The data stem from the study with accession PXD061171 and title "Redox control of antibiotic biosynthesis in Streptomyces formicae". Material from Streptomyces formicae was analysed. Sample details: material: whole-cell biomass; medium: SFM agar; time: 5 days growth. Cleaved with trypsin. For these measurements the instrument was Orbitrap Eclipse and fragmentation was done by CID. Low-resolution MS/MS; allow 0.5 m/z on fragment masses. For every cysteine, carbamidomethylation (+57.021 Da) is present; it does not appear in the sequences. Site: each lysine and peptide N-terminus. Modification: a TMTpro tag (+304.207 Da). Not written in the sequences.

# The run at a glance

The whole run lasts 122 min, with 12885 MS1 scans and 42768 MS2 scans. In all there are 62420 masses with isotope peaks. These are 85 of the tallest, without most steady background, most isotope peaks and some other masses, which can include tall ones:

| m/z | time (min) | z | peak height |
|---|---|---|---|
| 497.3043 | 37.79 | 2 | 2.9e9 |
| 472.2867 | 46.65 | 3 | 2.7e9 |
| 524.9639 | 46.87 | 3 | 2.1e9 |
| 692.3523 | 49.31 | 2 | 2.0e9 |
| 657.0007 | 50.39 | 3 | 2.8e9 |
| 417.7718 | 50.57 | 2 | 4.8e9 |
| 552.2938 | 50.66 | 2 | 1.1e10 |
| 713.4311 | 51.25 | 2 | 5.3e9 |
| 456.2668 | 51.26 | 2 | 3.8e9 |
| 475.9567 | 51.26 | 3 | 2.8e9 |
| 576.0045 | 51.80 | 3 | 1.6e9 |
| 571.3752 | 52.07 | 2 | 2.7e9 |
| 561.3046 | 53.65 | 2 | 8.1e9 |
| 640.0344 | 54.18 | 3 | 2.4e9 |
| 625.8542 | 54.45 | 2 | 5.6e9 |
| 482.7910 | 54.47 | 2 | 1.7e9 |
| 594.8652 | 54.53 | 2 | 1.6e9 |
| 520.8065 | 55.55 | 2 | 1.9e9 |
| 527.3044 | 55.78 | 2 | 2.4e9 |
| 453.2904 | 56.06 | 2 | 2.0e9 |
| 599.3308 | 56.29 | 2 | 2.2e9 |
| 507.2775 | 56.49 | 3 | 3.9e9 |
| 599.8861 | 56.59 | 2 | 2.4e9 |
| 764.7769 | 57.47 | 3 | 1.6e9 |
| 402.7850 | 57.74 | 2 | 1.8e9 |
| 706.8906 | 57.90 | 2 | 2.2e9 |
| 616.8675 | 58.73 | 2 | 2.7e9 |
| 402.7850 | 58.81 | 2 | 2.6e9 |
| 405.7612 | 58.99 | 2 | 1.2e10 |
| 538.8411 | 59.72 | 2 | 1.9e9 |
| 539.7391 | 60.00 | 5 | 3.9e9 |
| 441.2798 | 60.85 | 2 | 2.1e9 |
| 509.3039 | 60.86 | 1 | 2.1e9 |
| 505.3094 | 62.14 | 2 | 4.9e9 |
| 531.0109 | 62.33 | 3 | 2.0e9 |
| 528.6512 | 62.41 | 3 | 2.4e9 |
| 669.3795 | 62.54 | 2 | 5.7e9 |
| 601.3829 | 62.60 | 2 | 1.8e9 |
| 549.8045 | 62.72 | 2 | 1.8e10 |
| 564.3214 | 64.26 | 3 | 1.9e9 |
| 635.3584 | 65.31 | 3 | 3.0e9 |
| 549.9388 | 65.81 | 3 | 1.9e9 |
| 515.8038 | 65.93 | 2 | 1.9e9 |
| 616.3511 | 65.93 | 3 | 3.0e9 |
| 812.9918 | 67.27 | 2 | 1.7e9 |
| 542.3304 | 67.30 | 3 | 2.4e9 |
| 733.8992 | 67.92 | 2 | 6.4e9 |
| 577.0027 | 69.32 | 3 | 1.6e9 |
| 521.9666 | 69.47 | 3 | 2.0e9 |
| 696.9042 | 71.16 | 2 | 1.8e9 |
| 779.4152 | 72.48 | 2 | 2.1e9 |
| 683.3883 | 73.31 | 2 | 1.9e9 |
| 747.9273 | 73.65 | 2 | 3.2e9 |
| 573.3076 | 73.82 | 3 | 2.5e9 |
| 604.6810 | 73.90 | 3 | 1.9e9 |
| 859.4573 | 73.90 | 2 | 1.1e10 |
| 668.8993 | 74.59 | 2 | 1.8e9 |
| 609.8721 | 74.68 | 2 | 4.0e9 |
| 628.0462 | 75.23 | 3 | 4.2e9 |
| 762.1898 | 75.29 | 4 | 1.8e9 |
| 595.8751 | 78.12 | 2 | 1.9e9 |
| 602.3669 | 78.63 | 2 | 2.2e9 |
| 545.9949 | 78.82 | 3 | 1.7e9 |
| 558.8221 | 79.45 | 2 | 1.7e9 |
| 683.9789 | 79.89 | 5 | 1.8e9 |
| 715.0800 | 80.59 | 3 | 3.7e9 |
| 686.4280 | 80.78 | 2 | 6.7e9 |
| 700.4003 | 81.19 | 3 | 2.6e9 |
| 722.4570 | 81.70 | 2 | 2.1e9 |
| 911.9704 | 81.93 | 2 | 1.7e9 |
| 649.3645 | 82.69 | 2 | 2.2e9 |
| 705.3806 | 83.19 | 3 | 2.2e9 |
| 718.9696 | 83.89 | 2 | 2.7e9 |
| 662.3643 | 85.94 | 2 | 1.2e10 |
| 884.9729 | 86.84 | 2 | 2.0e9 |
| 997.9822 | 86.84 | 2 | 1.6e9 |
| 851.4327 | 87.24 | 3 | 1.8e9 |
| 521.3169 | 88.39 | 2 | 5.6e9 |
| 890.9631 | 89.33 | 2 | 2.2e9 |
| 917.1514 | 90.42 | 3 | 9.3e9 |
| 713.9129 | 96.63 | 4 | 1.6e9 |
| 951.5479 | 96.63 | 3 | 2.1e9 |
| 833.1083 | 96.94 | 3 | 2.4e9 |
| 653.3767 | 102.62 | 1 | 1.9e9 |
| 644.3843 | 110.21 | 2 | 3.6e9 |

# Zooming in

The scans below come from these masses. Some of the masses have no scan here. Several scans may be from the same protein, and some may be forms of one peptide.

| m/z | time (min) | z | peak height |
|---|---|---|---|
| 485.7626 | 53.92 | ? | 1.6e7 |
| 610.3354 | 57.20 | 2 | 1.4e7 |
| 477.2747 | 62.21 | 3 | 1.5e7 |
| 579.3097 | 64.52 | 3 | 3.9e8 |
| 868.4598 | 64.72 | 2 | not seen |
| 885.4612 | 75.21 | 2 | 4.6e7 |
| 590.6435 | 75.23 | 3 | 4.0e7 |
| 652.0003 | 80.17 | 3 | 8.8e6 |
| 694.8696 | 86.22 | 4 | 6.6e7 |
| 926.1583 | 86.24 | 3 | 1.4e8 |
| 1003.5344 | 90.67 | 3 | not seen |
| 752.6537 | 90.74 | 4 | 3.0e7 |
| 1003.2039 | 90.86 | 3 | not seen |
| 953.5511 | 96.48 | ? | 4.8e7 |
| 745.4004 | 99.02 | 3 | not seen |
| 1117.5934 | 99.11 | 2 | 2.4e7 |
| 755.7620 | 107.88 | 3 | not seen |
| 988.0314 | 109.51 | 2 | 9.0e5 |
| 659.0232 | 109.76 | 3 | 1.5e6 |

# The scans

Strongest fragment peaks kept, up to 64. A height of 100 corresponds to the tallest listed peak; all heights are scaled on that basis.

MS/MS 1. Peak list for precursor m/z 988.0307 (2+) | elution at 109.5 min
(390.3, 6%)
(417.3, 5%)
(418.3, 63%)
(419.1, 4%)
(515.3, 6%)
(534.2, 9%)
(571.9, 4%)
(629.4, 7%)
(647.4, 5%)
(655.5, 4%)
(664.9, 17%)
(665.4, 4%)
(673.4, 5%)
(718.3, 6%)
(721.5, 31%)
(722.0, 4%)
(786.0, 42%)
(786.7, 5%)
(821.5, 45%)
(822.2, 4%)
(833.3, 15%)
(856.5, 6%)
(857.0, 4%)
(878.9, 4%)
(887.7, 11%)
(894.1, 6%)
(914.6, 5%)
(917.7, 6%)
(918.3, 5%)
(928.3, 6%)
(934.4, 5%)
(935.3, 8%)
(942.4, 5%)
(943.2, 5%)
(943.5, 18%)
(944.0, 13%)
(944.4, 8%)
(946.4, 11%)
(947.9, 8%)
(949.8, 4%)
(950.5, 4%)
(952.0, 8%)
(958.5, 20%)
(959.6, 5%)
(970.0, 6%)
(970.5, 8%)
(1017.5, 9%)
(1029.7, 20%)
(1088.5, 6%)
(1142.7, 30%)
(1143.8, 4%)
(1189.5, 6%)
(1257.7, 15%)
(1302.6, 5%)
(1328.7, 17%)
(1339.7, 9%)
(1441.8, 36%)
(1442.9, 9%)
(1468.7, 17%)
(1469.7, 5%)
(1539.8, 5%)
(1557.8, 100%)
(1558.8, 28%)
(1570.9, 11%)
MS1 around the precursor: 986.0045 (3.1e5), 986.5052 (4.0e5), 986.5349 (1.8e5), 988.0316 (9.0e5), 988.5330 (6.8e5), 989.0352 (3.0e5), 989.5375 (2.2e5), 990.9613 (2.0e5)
Candidate: LPGTLTAALDALEADEA
Estimated confidence: 99%
Source protein: Glutamine synthetase family protein (KY5_2596, A0A291Q867)
Annotation:
a1 390.3
b1 418.3
b1 M+1 419.1
b2 515.3
y5 534.2
y6 647.4
b4-H2O 655.5
b4 673.4
y7 718.3
y8 833.3
b6 887.7
y9-H2O 928.3
y9 946.4
b7 958.5
b7 M+1 959.6
y10 1017.5
b8 1029.7
y11 1088.5
b9 1142.7
b9 M+1 1143.8
y12 1189.5
b10 1257.7
y13 1302.6
b11 1328.7
b12 1441.8
b12 M+1 1442.9
y16-H2O 1539.8
y16 1557.8
y16 M+1 1558.8
b13 1570.9

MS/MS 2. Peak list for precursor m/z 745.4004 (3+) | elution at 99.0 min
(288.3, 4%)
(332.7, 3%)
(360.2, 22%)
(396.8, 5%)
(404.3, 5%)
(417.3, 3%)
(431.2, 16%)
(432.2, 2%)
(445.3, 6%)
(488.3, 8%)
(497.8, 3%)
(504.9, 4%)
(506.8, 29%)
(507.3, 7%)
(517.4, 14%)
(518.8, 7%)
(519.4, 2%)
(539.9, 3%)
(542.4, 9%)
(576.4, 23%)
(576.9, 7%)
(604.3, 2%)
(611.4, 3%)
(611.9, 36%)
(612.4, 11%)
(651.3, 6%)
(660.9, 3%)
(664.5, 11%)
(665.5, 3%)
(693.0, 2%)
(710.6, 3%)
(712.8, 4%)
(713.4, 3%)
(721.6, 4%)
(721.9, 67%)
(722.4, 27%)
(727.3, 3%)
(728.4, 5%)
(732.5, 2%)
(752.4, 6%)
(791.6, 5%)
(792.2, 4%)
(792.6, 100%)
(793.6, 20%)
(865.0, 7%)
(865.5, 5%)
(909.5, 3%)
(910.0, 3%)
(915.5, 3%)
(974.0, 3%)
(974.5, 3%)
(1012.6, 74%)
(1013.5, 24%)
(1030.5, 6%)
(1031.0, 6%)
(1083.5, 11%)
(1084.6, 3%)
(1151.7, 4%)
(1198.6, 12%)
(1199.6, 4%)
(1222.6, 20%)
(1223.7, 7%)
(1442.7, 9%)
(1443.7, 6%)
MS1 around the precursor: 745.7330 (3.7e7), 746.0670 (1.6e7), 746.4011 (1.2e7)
Candidate: VLFQPFDAPYTYAEIR
Estimated confidence: 99%
Source protein: Putative oxidoreductase (KY5_3731c, A0A291QAM4)
Annotation:
y2 288.3
b1 404.3
y3 417.3
y4 488.3
y8²⁺ 506.8
b2 517.4
y9²⁺ 542.4
b7²⁺ 576.4
b8²⁺ 611.9
b3 664.5
b3 M+1 665.5
y12²⁺ 721.9
y6 752.4
b11²⁺ or b4 792.6
b12-H2O²⁺ 865.0
b13²⁺ 909.5
y7 915.5
b14²⁺ 974.0
y8 1012.6
y8 M+1 1013.5
b15²⁺ 1030.5
y9 1083.5
y9 M+1 1084.6
b7 1151.7
y10 1198.6
y10 M+1 1199.6
b8 1222.6
b8 M+1 1223.7
y12 1442.7
y12 M+1 1443.7

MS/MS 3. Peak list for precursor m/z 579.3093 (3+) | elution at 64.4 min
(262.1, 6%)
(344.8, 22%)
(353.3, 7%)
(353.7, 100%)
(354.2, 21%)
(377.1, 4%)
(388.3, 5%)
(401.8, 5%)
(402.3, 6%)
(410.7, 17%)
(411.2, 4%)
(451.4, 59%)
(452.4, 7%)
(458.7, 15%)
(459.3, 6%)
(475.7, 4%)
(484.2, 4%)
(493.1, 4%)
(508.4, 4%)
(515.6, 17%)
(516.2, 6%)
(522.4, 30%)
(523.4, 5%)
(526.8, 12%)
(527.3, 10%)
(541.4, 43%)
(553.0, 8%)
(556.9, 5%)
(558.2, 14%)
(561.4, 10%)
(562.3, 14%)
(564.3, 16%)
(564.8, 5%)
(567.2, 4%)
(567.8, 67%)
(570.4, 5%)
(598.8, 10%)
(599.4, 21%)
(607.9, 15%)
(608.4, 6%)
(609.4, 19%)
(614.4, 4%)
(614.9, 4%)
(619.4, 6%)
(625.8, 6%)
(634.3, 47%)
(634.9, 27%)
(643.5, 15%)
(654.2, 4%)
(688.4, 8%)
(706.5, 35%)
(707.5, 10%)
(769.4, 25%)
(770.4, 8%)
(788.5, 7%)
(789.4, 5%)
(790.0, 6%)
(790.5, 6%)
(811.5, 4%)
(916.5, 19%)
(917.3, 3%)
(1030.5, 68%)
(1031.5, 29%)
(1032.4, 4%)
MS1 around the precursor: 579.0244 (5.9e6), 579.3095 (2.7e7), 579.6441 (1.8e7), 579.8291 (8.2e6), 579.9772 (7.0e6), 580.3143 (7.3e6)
Candidate: DYADFNPSAK
Estimated confidence: 99%
Source protein: Putative oxidoreductase (KY5_3731c, A0A291QAM4)
Annotation:
y4²⁺ 353.7
y5²⁺ 410.7
y1 451.4
y1 M+1 452.4
b5²⁺ 458.7
y6²⁺ 484.2
b6²⁺ 515.6
y2 522.4
y2 M+1 523.4
b7²⁺ 564.3
b8-H2O²⁺ 598.8
b8²⁺ 607.9
y3 609.4
b9-H2O²⁺ 634.3
b9²⁺ 643.5
y4-H2O 688.4
y4 706.5
y4 M+1 707.5
b4 769.4
b4 M+1 770.4
b5 916.5
b6 1030.5
b6 M+1 1031.5

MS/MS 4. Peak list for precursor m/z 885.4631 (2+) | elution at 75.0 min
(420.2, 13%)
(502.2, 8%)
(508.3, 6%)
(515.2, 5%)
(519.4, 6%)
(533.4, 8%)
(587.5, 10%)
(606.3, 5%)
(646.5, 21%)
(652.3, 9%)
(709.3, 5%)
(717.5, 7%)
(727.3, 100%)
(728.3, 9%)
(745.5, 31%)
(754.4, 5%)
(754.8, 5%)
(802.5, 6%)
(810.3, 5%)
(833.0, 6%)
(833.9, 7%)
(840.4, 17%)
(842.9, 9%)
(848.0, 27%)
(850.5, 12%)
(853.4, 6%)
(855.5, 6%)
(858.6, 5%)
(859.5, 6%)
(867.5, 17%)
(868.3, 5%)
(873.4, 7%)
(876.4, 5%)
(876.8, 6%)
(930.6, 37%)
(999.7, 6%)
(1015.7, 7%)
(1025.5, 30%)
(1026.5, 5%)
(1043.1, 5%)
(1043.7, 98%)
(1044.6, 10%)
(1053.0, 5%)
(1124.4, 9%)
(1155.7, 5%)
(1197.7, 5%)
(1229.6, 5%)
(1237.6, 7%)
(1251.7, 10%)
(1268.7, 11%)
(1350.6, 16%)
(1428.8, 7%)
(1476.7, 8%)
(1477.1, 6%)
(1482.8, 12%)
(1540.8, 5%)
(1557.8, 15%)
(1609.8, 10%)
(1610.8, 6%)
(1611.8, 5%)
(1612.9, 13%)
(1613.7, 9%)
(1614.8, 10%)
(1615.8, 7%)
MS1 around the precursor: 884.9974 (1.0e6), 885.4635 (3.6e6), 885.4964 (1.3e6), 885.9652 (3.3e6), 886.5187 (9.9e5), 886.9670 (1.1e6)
Candidate: DILVGQLPGACEHG
Estimated confidence: 99%
Source protein: Glutamine synthetase family protein (KY5_2596, A0A291Q867)
Annotation:
b1 420.2
y4 502.2
b2-H2O 515.2
b2 533.4
b3 646.5
y7-H2O 709.3
a4 717.5
y7 727.3
y7 M+1 728.3
b4 745.5
b5 802.5
y8 840.4
b13²⁺ 848.0
precursor-H2O²⁺ 876.4
b6 930.6
a7 1015.7
y10 1025.5
y10 M+1 1026.5
b7 1043.7
b7 M+1 1044.6
y11 1124.4
b9 1197.7
y12 1237.6
b10-NH3 1251.7
b10 1268.7
y13 1350.6
b11 1428.8
b12-NH3 1540.8
b12 1557.8

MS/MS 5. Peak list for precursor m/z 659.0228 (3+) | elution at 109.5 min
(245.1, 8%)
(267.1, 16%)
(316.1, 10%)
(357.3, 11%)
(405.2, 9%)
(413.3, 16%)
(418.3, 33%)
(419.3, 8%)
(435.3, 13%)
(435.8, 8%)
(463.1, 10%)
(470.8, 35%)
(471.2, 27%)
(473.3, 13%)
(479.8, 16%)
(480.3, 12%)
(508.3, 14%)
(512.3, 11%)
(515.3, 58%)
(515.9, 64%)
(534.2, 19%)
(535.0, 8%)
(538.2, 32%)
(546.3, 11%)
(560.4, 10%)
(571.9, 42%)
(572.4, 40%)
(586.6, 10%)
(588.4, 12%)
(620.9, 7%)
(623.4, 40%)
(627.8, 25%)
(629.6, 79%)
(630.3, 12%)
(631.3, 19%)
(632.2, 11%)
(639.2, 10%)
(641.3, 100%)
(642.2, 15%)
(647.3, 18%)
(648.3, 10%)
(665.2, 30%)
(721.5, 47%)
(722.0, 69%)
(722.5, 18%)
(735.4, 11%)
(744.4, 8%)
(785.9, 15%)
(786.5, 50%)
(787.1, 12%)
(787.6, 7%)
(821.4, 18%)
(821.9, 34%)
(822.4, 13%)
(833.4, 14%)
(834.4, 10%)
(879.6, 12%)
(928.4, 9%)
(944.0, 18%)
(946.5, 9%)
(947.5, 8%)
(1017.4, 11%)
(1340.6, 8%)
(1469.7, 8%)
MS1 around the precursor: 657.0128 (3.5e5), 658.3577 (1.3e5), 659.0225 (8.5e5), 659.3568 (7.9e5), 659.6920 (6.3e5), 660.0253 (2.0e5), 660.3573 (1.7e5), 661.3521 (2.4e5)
The same neutral mass as scan 1, at another charge and at about the same time. The peaks in common include that scan's b1, y5, y6, y8, y9 and y10.
Candidate: LPGTLTAALDALEADEA
Estimated confidence: 99%
Source protein: Glutamine synthetase family protein (KY5_2596, A0A291Q867)
Annotation:
y3-H2O 316.1
y4 405.2
b1 418.3
b1 M+1 419.3
b7²⁺ 479.8
b8²⁺ or b2 515.3
y5 534.2
y5 M+1 535.0
b9²⁺ 571.9
b10²⁺ 629.6
y6 647.3
y6 M+1 648.3
b11²⁺ 665.2
b12²⁺ 721.5
b13²⁺ 785.9
b5 786.5
b14²⁺ 821.9
y8 833.4
y9-H2O 928.4
b16²⁺ 944.0
y9 946.5
y10 1017.4

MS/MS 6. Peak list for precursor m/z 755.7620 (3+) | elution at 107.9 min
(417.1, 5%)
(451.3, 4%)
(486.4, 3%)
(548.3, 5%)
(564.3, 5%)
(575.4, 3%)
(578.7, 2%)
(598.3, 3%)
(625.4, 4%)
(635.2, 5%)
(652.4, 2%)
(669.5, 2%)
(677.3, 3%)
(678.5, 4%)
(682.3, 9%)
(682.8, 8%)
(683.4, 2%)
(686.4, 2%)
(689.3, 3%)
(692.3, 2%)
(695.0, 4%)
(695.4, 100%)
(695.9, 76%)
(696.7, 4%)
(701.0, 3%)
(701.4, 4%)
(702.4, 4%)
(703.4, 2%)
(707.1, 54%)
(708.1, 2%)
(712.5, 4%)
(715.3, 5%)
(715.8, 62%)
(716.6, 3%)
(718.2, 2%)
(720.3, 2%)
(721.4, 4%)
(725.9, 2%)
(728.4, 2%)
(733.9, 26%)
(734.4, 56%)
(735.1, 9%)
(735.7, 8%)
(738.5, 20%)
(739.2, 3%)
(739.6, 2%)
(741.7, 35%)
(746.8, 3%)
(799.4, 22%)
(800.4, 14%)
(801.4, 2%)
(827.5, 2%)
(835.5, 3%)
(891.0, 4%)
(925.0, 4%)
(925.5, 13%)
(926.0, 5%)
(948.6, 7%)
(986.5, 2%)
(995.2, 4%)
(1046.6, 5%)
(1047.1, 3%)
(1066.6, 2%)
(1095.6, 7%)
Candidate: no confident match

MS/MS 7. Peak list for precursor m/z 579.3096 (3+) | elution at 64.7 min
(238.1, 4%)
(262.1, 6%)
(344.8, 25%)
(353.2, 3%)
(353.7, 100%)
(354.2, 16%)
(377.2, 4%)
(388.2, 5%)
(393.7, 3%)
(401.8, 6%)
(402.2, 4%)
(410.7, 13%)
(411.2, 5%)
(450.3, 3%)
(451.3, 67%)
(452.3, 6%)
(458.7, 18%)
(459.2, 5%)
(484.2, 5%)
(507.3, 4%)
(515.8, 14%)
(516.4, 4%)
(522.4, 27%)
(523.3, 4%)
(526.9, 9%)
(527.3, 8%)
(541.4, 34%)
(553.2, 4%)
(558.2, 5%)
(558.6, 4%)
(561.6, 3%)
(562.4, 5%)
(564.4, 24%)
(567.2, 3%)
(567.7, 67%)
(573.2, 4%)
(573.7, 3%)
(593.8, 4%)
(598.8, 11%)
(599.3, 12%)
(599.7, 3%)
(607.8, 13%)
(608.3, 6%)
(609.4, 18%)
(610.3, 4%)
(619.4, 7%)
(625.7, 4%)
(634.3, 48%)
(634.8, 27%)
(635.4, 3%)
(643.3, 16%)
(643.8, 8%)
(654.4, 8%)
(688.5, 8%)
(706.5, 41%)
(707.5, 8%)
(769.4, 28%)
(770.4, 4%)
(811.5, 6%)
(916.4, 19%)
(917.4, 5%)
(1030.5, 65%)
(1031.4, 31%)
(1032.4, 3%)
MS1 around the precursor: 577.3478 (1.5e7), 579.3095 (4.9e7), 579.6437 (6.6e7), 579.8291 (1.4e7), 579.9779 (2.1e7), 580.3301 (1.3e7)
Same precursor as scan 3 and at about the same time. The peaks in common include that scan's b9²⁺, y1, y2, y3, y4, y4²⁺, y5²⁺ and y6²⁺.
Candidate: DYADFNPSAK
Estimated confidence: 99%
Source protein: Putative oxidoreductase (KY5_3731c, A0A291QAM4)
Annotation:
y4²⁺ 353.7
y5²⁺ 410.7
y1 451.3
y1 M+1 452.3
b5²⁺ 458.7
y6²⁺ 484.2
b6²⁺ 515.8
y2 522.4
y2 M+1 523.3
b7²⁺ 564.4
b8-H2O²⁺ 598.8
b8²⁺ 607.8
y3 609.4
y3 M+1 610.3
b9-H2O²⁺ 634.3
b9²⁺ 643.3
b3 654.4
y4-H2O 688.5
y4 706.5
y4 M+1 707.5
b4 769.4
b4 M+1 770.4
b5 916.4
b5 M+1 917.4
b6 1030.5
b6 M+1 1031.4

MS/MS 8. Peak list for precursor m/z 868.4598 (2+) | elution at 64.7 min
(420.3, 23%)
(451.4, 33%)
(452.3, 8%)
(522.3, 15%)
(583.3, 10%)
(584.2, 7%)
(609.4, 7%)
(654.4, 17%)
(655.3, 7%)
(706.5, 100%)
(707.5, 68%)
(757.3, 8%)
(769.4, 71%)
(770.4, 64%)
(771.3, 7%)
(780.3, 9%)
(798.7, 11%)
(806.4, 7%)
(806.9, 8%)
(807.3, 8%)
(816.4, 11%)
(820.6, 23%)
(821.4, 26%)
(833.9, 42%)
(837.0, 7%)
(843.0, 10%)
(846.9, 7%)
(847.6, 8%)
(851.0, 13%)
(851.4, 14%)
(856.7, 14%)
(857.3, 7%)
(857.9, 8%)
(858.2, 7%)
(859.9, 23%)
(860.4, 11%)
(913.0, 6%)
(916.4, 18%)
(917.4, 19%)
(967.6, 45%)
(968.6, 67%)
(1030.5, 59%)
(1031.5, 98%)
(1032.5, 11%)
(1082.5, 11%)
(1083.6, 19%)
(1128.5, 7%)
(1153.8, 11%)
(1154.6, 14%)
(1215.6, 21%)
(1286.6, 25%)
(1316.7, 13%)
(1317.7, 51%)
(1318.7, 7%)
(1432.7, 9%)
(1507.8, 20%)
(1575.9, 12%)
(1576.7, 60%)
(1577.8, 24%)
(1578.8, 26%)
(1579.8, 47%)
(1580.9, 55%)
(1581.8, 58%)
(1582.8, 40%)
Same neutral mass as scan 3, in a different charge state and at about the same time. Recurring here: scan 3's b4, b5, b6, y1, y2, y3 and y4.
Candidate: DYADFNPSAK
Estimated confidence: 99%
Source protein: Putative oxidoreductase (KY5_3731c, A0A291QAM4)
Annotation:
b1 420.3
y1 451.4
y1 M+1 452.3
y2 522.3
b2 583.3
y3 609.4
b3 654.4
b3 M+1 655.3
y4 706.5
b4 769.4
y5 820.6
b5 916.4
y6 967.6
b6 1030.5
y7 1082.5
y8 1153.8
y9 1316.7

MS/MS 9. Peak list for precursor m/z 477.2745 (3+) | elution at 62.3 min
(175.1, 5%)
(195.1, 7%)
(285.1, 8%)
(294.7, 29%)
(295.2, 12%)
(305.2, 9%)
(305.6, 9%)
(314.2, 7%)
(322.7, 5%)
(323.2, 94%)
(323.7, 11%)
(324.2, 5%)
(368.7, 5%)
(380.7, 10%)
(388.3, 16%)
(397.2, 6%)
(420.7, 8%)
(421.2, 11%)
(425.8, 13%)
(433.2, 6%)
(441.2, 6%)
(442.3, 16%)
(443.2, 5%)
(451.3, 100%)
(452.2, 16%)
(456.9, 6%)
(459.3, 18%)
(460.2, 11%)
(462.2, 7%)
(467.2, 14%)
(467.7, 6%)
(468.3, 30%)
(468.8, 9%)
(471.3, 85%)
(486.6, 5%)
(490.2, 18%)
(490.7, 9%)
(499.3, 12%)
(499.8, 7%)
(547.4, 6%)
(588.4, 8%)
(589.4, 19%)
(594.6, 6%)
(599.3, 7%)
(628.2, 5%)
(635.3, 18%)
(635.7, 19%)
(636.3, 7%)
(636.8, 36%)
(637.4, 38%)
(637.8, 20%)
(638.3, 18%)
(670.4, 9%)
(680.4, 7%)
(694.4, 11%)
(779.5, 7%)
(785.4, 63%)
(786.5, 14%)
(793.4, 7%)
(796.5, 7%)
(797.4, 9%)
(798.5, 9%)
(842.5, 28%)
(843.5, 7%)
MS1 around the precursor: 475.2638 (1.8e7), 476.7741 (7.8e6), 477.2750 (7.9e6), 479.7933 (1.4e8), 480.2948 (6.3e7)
Candidate: FHFGGEK
Estimated confidence: 99%
Source protein: Circadian input-output histidine kinase CikA (KY5_5876, A0A291QHD3)
Annotation:
b2²⁺ 295.2
b3²⁺ 368.7
b4-H2O²⁺ 388.3
b4²⁺ 397.2
y5²⁺ 421.2
b5²⁺ 425.8
y1 451.3
precursor-H2O³⁺ 471.3
b6²⁺ 490.7
b2 589.4
y3 637.4
y4 694.4
b4 793.4

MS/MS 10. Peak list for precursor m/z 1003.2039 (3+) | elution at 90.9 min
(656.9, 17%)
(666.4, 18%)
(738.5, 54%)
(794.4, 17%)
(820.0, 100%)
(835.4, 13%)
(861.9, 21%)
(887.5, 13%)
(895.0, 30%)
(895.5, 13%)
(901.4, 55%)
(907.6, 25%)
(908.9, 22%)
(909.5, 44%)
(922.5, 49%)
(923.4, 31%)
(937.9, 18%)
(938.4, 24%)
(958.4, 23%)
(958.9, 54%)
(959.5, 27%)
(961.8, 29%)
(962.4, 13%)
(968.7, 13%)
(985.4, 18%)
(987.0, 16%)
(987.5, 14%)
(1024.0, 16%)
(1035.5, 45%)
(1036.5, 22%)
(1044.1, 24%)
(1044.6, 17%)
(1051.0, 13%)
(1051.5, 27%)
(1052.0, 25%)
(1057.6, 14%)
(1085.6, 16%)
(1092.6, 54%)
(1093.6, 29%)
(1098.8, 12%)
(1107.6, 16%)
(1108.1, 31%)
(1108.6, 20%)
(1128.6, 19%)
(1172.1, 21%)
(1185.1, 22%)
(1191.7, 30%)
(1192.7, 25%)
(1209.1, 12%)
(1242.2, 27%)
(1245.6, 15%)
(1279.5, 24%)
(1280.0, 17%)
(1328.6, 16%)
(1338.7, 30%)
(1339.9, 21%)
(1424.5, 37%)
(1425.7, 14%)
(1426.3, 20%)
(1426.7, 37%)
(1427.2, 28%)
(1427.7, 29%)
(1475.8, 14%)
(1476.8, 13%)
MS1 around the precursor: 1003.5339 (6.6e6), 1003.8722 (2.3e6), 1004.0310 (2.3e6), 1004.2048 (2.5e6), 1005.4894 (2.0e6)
Candidate: AAECADLPLTWHFVGQLQTNK
Estimated confidence: 99%
Source protein: Pyridoxal phosphate homeostasis protein (KY5_2060c, A0A291Q6A5)
Annotation:
y3 666.4
y10²⁺ 738.5
y4 794.4
b12²⁺ 835.4
y5 907.6
b13²⁺ 909.5
b6 922.5
b6 M+1 923.4
b14²⁺ 958.9
b15²⁺ or y14²⁺ 987.0
b7 1035.5
b7 M+1 1036.5
y15²⁺ 1044.1
b16²⁺ 1051.0
y7 1092.6
y7 M+1 1093.6
b17²⁺ 1107.6
b18²⁺ 1172.1
y8 1191.7
y8 M+1 1192.7
b9 1245.6
y9 1338.7
y9 M+1 1339.9
y10 1475.8
y10 M+1 1476.8

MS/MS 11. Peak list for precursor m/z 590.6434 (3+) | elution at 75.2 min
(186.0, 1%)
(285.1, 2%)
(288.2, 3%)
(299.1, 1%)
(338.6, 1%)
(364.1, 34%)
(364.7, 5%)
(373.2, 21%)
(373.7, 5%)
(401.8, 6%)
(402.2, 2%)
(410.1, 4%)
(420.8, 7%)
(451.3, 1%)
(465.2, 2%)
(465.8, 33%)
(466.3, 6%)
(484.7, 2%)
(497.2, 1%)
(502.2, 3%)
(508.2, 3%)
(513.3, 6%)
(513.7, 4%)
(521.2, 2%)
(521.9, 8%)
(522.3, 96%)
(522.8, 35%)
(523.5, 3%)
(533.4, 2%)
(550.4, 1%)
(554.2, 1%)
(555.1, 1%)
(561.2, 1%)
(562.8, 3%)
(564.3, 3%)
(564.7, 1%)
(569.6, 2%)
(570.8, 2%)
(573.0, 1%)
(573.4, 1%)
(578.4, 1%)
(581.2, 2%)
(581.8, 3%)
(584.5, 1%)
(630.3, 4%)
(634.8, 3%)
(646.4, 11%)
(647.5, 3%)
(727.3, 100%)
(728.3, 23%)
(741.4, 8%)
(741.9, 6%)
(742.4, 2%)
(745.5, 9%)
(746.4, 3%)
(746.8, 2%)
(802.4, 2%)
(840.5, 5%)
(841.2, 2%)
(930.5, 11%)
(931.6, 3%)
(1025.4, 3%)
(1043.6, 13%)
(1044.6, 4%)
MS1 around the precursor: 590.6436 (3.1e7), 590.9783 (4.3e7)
Same neutral mass as scan 4, in a different charge state and at about the same time. Recurring here: scan 4's b3, b4, b6, b7, y4, y7, y8 and y10.
Candidate: DILVGQLPGACEHG
Estimated confidence: 99%
Source protein: Glutamine synthetase family protein (KY5_2596, A0A291Q867)
Annotation:
y7²⁺ 364.1
b4²⁺ 373.2
y8²⁺ 420.8
b6²⁺ 465.8
y4 502.2
b7²⁺ 522.3
b2 533.4
y11²⁺ 562.8
b8²⁺ 570.8
y6 630.3
b3 646.4
b3 M+1 647.5
y7 727.3
y7 M+1 728.3
b4 745.5
b4 M+1 746.4
y8 840.5
b6 930.5
b6 M+1 931.6
y10 1025.4
b7 1043.6
b7 M+1 1044.6

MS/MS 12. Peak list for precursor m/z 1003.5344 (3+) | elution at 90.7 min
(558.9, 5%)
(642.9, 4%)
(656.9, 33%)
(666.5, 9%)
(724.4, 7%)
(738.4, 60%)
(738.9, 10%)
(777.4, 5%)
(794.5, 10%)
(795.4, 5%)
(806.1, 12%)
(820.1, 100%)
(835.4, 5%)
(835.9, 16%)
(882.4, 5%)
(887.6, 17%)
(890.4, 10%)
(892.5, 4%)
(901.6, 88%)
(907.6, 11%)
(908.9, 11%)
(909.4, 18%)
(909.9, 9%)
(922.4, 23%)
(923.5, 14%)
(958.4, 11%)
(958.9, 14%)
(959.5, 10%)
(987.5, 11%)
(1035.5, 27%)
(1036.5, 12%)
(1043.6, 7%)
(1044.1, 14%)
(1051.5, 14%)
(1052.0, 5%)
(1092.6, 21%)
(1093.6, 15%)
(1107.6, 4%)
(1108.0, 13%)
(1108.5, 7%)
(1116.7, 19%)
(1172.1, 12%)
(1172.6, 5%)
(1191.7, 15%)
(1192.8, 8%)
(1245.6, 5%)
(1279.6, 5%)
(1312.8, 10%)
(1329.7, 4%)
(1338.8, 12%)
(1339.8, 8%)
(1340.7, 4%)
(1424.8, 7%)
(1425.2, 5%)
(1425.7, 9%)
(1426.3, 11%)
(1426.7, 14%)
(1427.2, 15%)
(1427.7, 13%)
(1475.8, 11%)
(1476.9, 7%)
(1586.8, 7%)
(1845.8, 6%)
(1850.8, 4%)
Compared with scan 10, this peptide measures about 0.99 Da heavier. Recurring here: scan 10's b16²⁺, b17²⁺, b18²⁺, y3, y4, y5, y10²⁺ and y15²⁺.
Candidate: AAECADLPLTWHFVGQ(deam)LQTNK
Estimated confidence: 85%
Source protein: Pyridoxal phosphate homeostasis protein (KY5_2060c, A0A291Q6A5)
Annotation:
y3 666.5
y10²⁺ 738.9
y4-NH3 777.4
y4 794.5
y4 M+1 795.4
b12²⁺ 835.9
y12²⁺ 882.4
y5 907.6
b13²⁺ 909.4
b6 922.4
b6 M+1 923.5
b14²⁺ 958.9
y14²⁺ or b15²⁺ 987.5
b7 1035.5
y15²⁺ 1044.1
b16²⁺ 1051.5
y16-H2O²⁺ 1092.6
b17²⁺ 1108.0
b18²⁺ 1172.1
b9 1245.6
b20²⁺ 1279.6

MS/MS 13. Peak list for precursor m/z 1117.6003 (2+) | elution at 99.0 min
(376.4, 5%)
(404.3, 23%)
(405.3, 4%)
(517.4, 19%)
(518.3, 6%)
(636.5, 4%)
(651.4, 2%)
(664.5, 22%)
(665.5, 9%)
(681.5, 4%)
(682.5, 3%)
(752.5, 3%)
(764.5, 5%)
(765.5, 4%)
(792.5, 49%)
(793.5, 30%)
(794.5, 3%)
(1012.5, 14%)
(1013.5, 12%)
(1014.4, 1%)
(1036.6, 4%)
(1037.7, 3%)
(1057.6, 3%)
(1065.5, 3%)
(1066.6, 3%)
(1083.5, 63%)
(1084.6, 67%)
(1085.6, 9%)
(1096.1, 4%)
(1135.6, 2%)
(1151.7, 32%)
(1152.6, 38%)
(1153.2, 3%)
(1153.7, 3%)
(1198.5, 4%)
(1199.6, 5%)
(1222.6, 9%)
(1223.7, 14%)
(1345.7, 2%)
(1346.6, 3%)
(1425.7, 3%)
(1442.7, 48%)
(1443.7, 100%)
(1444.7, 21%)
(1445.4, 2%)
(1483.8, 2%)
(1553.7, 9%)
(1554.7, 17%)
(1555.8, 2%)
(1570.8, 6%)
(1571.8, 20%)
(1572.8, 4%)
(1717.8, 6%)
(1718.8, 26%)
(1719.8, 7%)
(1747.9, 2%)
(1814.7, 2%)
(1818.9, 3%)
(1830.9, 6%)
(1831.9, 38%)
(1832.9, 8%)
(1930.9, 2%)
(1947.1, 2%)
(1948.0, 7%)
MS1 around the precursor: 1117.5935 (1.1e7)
Same neutral mass as scan 2, in a different charge state and at about the same time. Recurring here: scan 2's b3, b7, b8, y6, y8, y9, y10 and y12.
Candidate: VLFQPFDAPYTYAEIR
Estimated confidence: 90%
Source protein: Putative oxidoreductase (KY5_3731c, A0A291QAM4)
Annotation:
a1 376.4
b1 404.3
b1 M+1 405.3
b2 517.4
b2 M+1 518.3
a3 636.5
y5 651.4
b3 664.5
b3 M+1 665.5
y6 752.5
a4 764.5
b4 792.5
b4 M+1 793.5
y8 1012.5
y8 M+1 1013.5
b6 1036.6
b6 M+1 1037.7
y9-H2O 1065.5
y9 1083.5
b7 1151.7
y10 1198.5
b8 1222.6
y11 1345.7
y12-NH3 1425.7
y12 1442.7
y13-NH3 1553.7
y13 1570.8
y14 1717.8
y15 1830.9
b14 1947.1

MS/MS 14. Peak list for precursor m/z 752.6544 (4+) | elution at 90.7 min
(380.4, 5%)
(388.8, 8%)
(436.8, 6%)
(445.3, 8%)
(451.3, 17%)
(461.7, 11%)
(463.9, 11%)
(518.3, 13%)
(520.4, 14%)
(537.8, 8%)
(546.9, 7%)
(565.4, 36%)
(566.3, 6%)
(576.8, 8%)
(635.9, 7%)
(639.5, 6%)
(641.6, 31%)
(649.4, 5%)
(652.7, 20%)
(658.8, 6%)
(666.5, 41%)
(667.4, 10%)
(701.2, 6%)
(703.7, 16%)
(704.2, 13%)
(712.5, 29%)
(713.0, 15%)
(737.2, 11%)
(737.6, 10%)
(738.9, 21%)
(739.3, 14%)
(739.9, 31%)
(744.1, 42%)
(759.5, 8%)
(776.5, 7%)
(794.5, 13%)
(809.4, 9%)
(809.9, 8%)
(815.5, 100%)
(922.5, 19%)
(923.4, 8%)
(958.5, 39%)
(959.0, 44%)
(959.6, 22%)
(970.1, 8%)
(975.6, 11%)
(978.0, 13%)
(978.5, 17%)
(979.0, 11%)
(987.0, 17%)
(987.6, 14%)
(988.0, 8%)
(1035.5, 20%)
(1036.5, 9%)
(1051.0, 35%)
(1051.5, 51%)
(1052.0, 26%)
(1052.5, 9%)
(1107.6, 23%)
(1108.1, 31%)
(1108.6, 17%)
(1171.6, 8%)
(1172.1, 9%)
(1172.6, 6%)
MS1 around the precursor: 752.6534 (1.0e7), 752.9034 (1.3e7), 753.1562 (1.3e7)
Same neutral mass as scan 10, in a different charge state and at about the same time. The peaks in common include that scan's b6, b7, b14²⁺, b16²⁺, b17²⁺, y3 and y4.
Candidate: AAECADLPLTWHFVGQLQTNK
Estimated confidence: 99%
Source protein: Pyridoxal phosphate homeostasis protein (KY5_2060c, A0A291Q6A5)
Annotation:
y1 451.3
y6²⁺ or b7²⁺ 518.3
y7²⁺ 546.9
y2 565.4
y2 M+1 566.3
y3-NH3 649.4
y3 666.5
y3 M+1 667.4
y4-H2O 776.5
y4 794.5
b6 922.5
b6 M+1 923.4
b14²⁺ 958.5
b15-H2O²⁺ or y14-H2O²⁺ 978.0
b15²⁺ or y14²⁺ 987.0
b7 1035.5
b7 M+1 1036.5
b16²⁺ 1051.5
b17²⁺ 1108.1
b18²⁺ 1171.6

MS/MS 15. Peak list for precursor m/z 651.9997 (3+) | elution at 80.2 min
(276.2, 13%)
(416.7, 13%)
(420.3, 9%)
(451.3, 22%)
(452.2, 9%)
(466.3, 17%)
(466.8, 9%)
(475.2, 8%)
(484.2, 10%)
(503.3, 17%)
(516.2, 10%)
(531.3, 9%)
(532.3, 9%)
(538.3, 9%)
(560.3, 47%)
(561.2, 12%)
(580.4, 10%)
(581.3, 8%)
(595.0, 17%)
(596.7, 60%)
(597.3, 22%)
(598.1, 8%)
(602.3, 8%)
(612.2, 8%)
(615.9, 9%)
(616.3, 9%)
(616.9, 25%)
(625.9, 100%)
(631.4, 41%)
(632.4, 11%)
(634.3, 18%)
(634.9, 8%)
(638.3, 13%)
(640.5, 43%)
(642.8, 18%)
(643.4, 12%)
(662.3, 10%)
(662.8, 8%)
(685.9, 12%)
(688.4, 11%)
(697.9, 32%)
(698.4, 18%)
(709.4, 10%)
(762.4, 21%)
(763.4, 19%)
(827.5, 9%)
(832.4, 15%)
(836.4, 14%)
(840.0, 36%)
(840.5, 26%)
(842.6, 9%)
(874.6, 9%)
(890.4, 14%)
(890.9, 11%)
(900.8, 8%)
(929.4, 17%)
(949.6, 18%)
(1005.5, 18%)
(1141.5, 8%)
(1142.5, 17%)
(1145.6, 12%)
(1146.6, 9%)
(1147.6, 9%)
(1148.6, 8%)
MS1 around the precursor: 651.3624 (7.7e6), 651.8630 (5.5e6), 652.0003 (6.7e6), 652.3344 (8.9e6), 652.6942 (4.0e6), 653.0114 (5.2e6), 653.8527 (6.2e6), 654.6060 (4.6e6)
Candidate: DLTESVNEMAGNLTR
Estimated confidence: 99%
Source protein: Circadian input-output histidine kinase CikA (KY5_5876, A0A291QHD3)
Annotation:
y2 276.2
b1 420.3
y4 503.3
y5 560.3
y5 M+1 561.2
b8²⁺ 597.3
b3-H2O 616.3
y6 631.4
y6 M+1 632.4
b3 634.3
b9²⁺ 662.3
b10²⁺ 697.9
y7 762.4
b5-H2O 832.4
b13²⁺ 840.0
b14²⁺ 890.4
b6 949.6
y9 1005.5

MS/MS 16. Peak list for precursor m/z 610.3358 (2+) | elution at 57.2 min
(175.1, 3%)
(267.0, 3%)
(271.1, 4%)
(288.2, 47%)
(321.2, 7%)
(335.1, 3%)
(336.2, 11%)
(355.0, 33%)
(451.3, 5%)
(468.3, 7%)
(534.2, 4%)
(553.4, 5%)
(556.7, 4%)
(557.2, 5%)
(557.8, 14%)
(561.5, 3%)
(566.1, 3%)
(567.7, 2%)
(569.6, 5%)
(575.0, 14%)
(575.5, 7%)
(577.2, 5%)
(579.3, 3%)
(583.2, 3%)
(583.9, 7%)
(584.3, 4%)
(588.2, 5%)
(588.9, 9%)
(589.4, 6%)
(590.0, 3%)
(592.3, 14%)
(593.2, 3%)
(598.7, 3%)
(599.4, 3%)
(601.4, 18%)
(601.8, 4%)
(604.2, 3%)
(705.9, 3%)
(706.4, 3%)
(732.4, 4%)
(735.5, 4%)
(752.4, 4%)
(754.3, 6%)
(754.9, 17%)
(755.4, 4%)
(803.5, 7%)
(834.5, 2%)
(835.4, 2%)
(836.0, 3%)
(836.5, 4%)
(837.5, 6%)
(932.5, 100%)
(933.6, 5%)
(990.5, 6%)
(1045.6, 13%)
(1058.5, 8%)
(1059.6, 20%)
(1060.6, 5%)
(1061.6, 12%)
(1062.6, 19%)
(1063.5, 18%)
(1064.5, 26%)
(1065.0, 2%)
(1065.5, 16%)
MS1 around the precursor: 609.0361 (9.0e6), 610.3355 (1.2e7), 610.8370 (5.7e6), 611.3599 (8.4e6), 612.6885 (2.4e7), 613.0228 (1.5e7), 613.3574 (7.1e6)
Candidate: YTYAEIR
Estimated confidence: 98%
Source protein: Putative oxidoreductase (KY5_3731c, A0A291QAM4)
Annotation:
y1 175.1
y2-NH3 271.1
y2 288.2
b1 468.3
precursor-H2O²⁺ 601.4
b3 732.4
y6-NH3 735.5
y6 752.4
b4 803.5
b5 932.5
b5 M+1 933.6
b6 1045.6

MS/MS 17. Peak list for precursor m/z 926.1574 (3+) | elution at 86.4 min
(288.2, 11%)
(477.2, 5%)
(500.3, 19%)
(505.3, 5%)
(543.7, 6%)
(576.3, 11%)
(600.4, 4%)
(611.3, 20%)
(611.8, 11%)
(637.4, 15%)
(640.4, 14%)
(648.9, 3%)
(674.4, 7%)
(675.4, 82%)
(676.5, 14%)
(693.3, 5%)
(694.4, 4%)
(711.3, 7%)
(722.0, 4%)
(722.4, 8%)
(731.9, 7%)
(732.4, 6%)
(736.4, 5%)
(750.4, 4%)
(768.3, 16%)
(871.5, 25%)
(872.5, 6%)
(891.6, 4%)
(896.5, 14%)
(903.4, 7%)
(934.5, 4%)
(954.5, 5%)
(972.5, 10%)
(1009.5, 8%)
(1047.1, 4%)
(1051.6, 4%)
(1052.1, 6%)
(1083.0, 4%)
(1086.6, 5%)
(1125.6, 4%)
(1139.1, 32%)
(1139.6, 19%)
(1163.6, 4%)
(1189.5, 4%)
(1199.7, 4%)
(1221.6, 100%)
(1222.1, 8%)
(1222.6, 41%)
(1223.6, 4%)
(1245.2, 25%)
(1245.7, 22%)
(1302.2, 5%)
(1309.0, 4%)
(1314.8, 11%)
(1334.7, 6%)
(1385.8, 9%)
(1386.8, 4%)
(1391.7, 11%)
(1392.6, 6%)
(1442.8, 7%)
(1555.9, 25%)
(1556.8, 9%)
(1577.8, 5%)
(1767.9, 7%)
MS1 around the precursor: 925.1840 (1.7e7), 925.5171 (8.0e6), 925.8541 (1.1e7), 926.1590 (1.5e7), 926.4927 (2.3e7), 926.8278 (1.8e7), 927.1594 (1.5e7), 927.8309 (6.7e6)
Candidate: GDVVPVTGGLDAGLPDICVHPDLR
Estimated confidence: 99%
Source protein: Glutamine synthetase family protein (KY5_2596, A0A291Q867)
Annotation:
y2 288.2
b2 477.2
y4 500.3
y8²⁺ 505.3
b3 576.3
y10²⁺ 611.3
y5 637.4
b4 675.4
b4 M+1 676.5
b12²⁺ 693.3
b13²⁺ 722.0
y13²⁺ 731.9
y6 736.4
b6 871.5
b6 M+1 872.5
y7 896.5
y17²⁺ 903.4
b7-H2O 954.5
b7 972.5
y8 1009.5
y20²⁺ 1051.6
b9 1086.6
b20²⁺ 1139.1
b10 1199.7
y10 1221.6
b22²⁺ 1245.2
b23²⁺ 1302.2
b11 1314.8
y11 1334.7
b12 1385.8
b12 M+1 1386.8
y12 1391.7
y12 M+1 1392.6
b13 1442.8
b14 1555.9
b14 M+1 1556.8
y14 1577.8
b16 1767.9

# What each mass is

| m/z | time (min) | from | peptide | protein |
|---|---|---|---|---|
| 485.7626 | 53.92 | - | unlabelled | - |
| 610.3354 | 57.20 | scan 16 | YTYAEIR | Putative oxidoreductase (A0A291QAM4) |
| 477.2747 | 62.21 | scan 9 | FHFGGEK | Circadian input-output histidine kinase CikA (A0A291QHD3) |
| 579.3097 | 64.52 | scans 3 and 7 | DYADFNPSAK | Putative oxidoreductase (A0A291QAM4) |
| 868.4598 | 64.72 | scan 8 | DYADFNPSAK | Putative oxidoreductase (A0A291QAM4) |
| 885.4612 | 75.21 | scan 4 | DILVGQLPGACEHG | Glutamine synthetase family protein (A0A291Q867) |
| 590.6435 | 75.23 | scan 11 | DILVGQLPGACEHG | Glutamine synthetase family protein (A0A291Q867) |
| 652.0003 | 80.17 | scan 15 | DLTESVNEMAGNLTR | Circadian input-output histidine kinase CikA (A0A291QHD3) |
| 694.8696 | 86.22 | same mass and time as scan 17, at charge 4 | GDVVPVTGGLDAGLPDICVHPDLR | Glutamine synthetase family protein (A0A291Q867) |
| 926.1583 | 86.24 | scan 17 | GDVVPVTGGLDAGLPDICVHPDLR | Glutamine synthetase family protein (A0A291Q867) |
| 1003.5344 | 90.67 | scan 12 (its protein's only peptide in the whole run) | AAECADLPLTWHFVGQ(deam)LQTNK | Pyridoxal phosphate homeostasis protein (A0A291Q6A5) (rests on one peptide) |
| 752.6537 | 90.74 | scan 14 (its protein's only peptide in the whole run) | AAECADLPLTWHFVGQLQTNK | Pyridoxal phosphate homeostasis protein (A0A291Q6A5) (rests on one peptide) |
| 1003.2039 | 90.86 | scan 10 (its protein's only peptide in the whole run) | AAECADLPLTWHFVGQLQTNK | Pyridoxal phosphate homeostasis protein (A0A291Q6A5) (rests on one peptide) |
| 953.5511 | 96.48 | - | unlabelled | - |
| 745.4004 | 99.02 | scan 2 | VLFQPFDAPYTYAEIR | Putative oxidoreductase (A0A291QAM4) |
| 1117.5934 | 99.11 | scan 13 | VLFQPFDAPYTYAEIR | Putative oxidoreductase (A0A291QAM4) |
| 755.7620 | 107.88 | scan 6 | unlabelled | - |
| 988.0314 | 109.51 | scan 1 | LPGTLTAALDALEADEA | Glutamine synthetase family protein (A0A291Q867) |
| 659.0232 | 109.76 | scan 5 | LPGTLTAALDALEADEA | Glutamine synthetase family protein (A0A291Q867) |

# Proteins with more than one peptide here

- Scans 1, 4, 5, 11 and 17: 3 peptides of Glutamine synthetase family protein (KY5_2596, A0A291Q867). These scans cover residues 46-59, 73-96 and 406-422 of its 462 residues.
- Scans 2, 3, 7, 8, 13 and 16: 3 peptides of Putative oxidoreductase (KY5_3731c, A0A291QAM4). These scans cover residues 66-81 and 106-115 of its 134 residues.
- Scans 9 and 15: 2 peptides of Circadian input-output histidine kinase CikA (KY5_5876, A0A291QHD3). These scans cover residues 1045-1059 and 1703-1709 of its 1829 residues.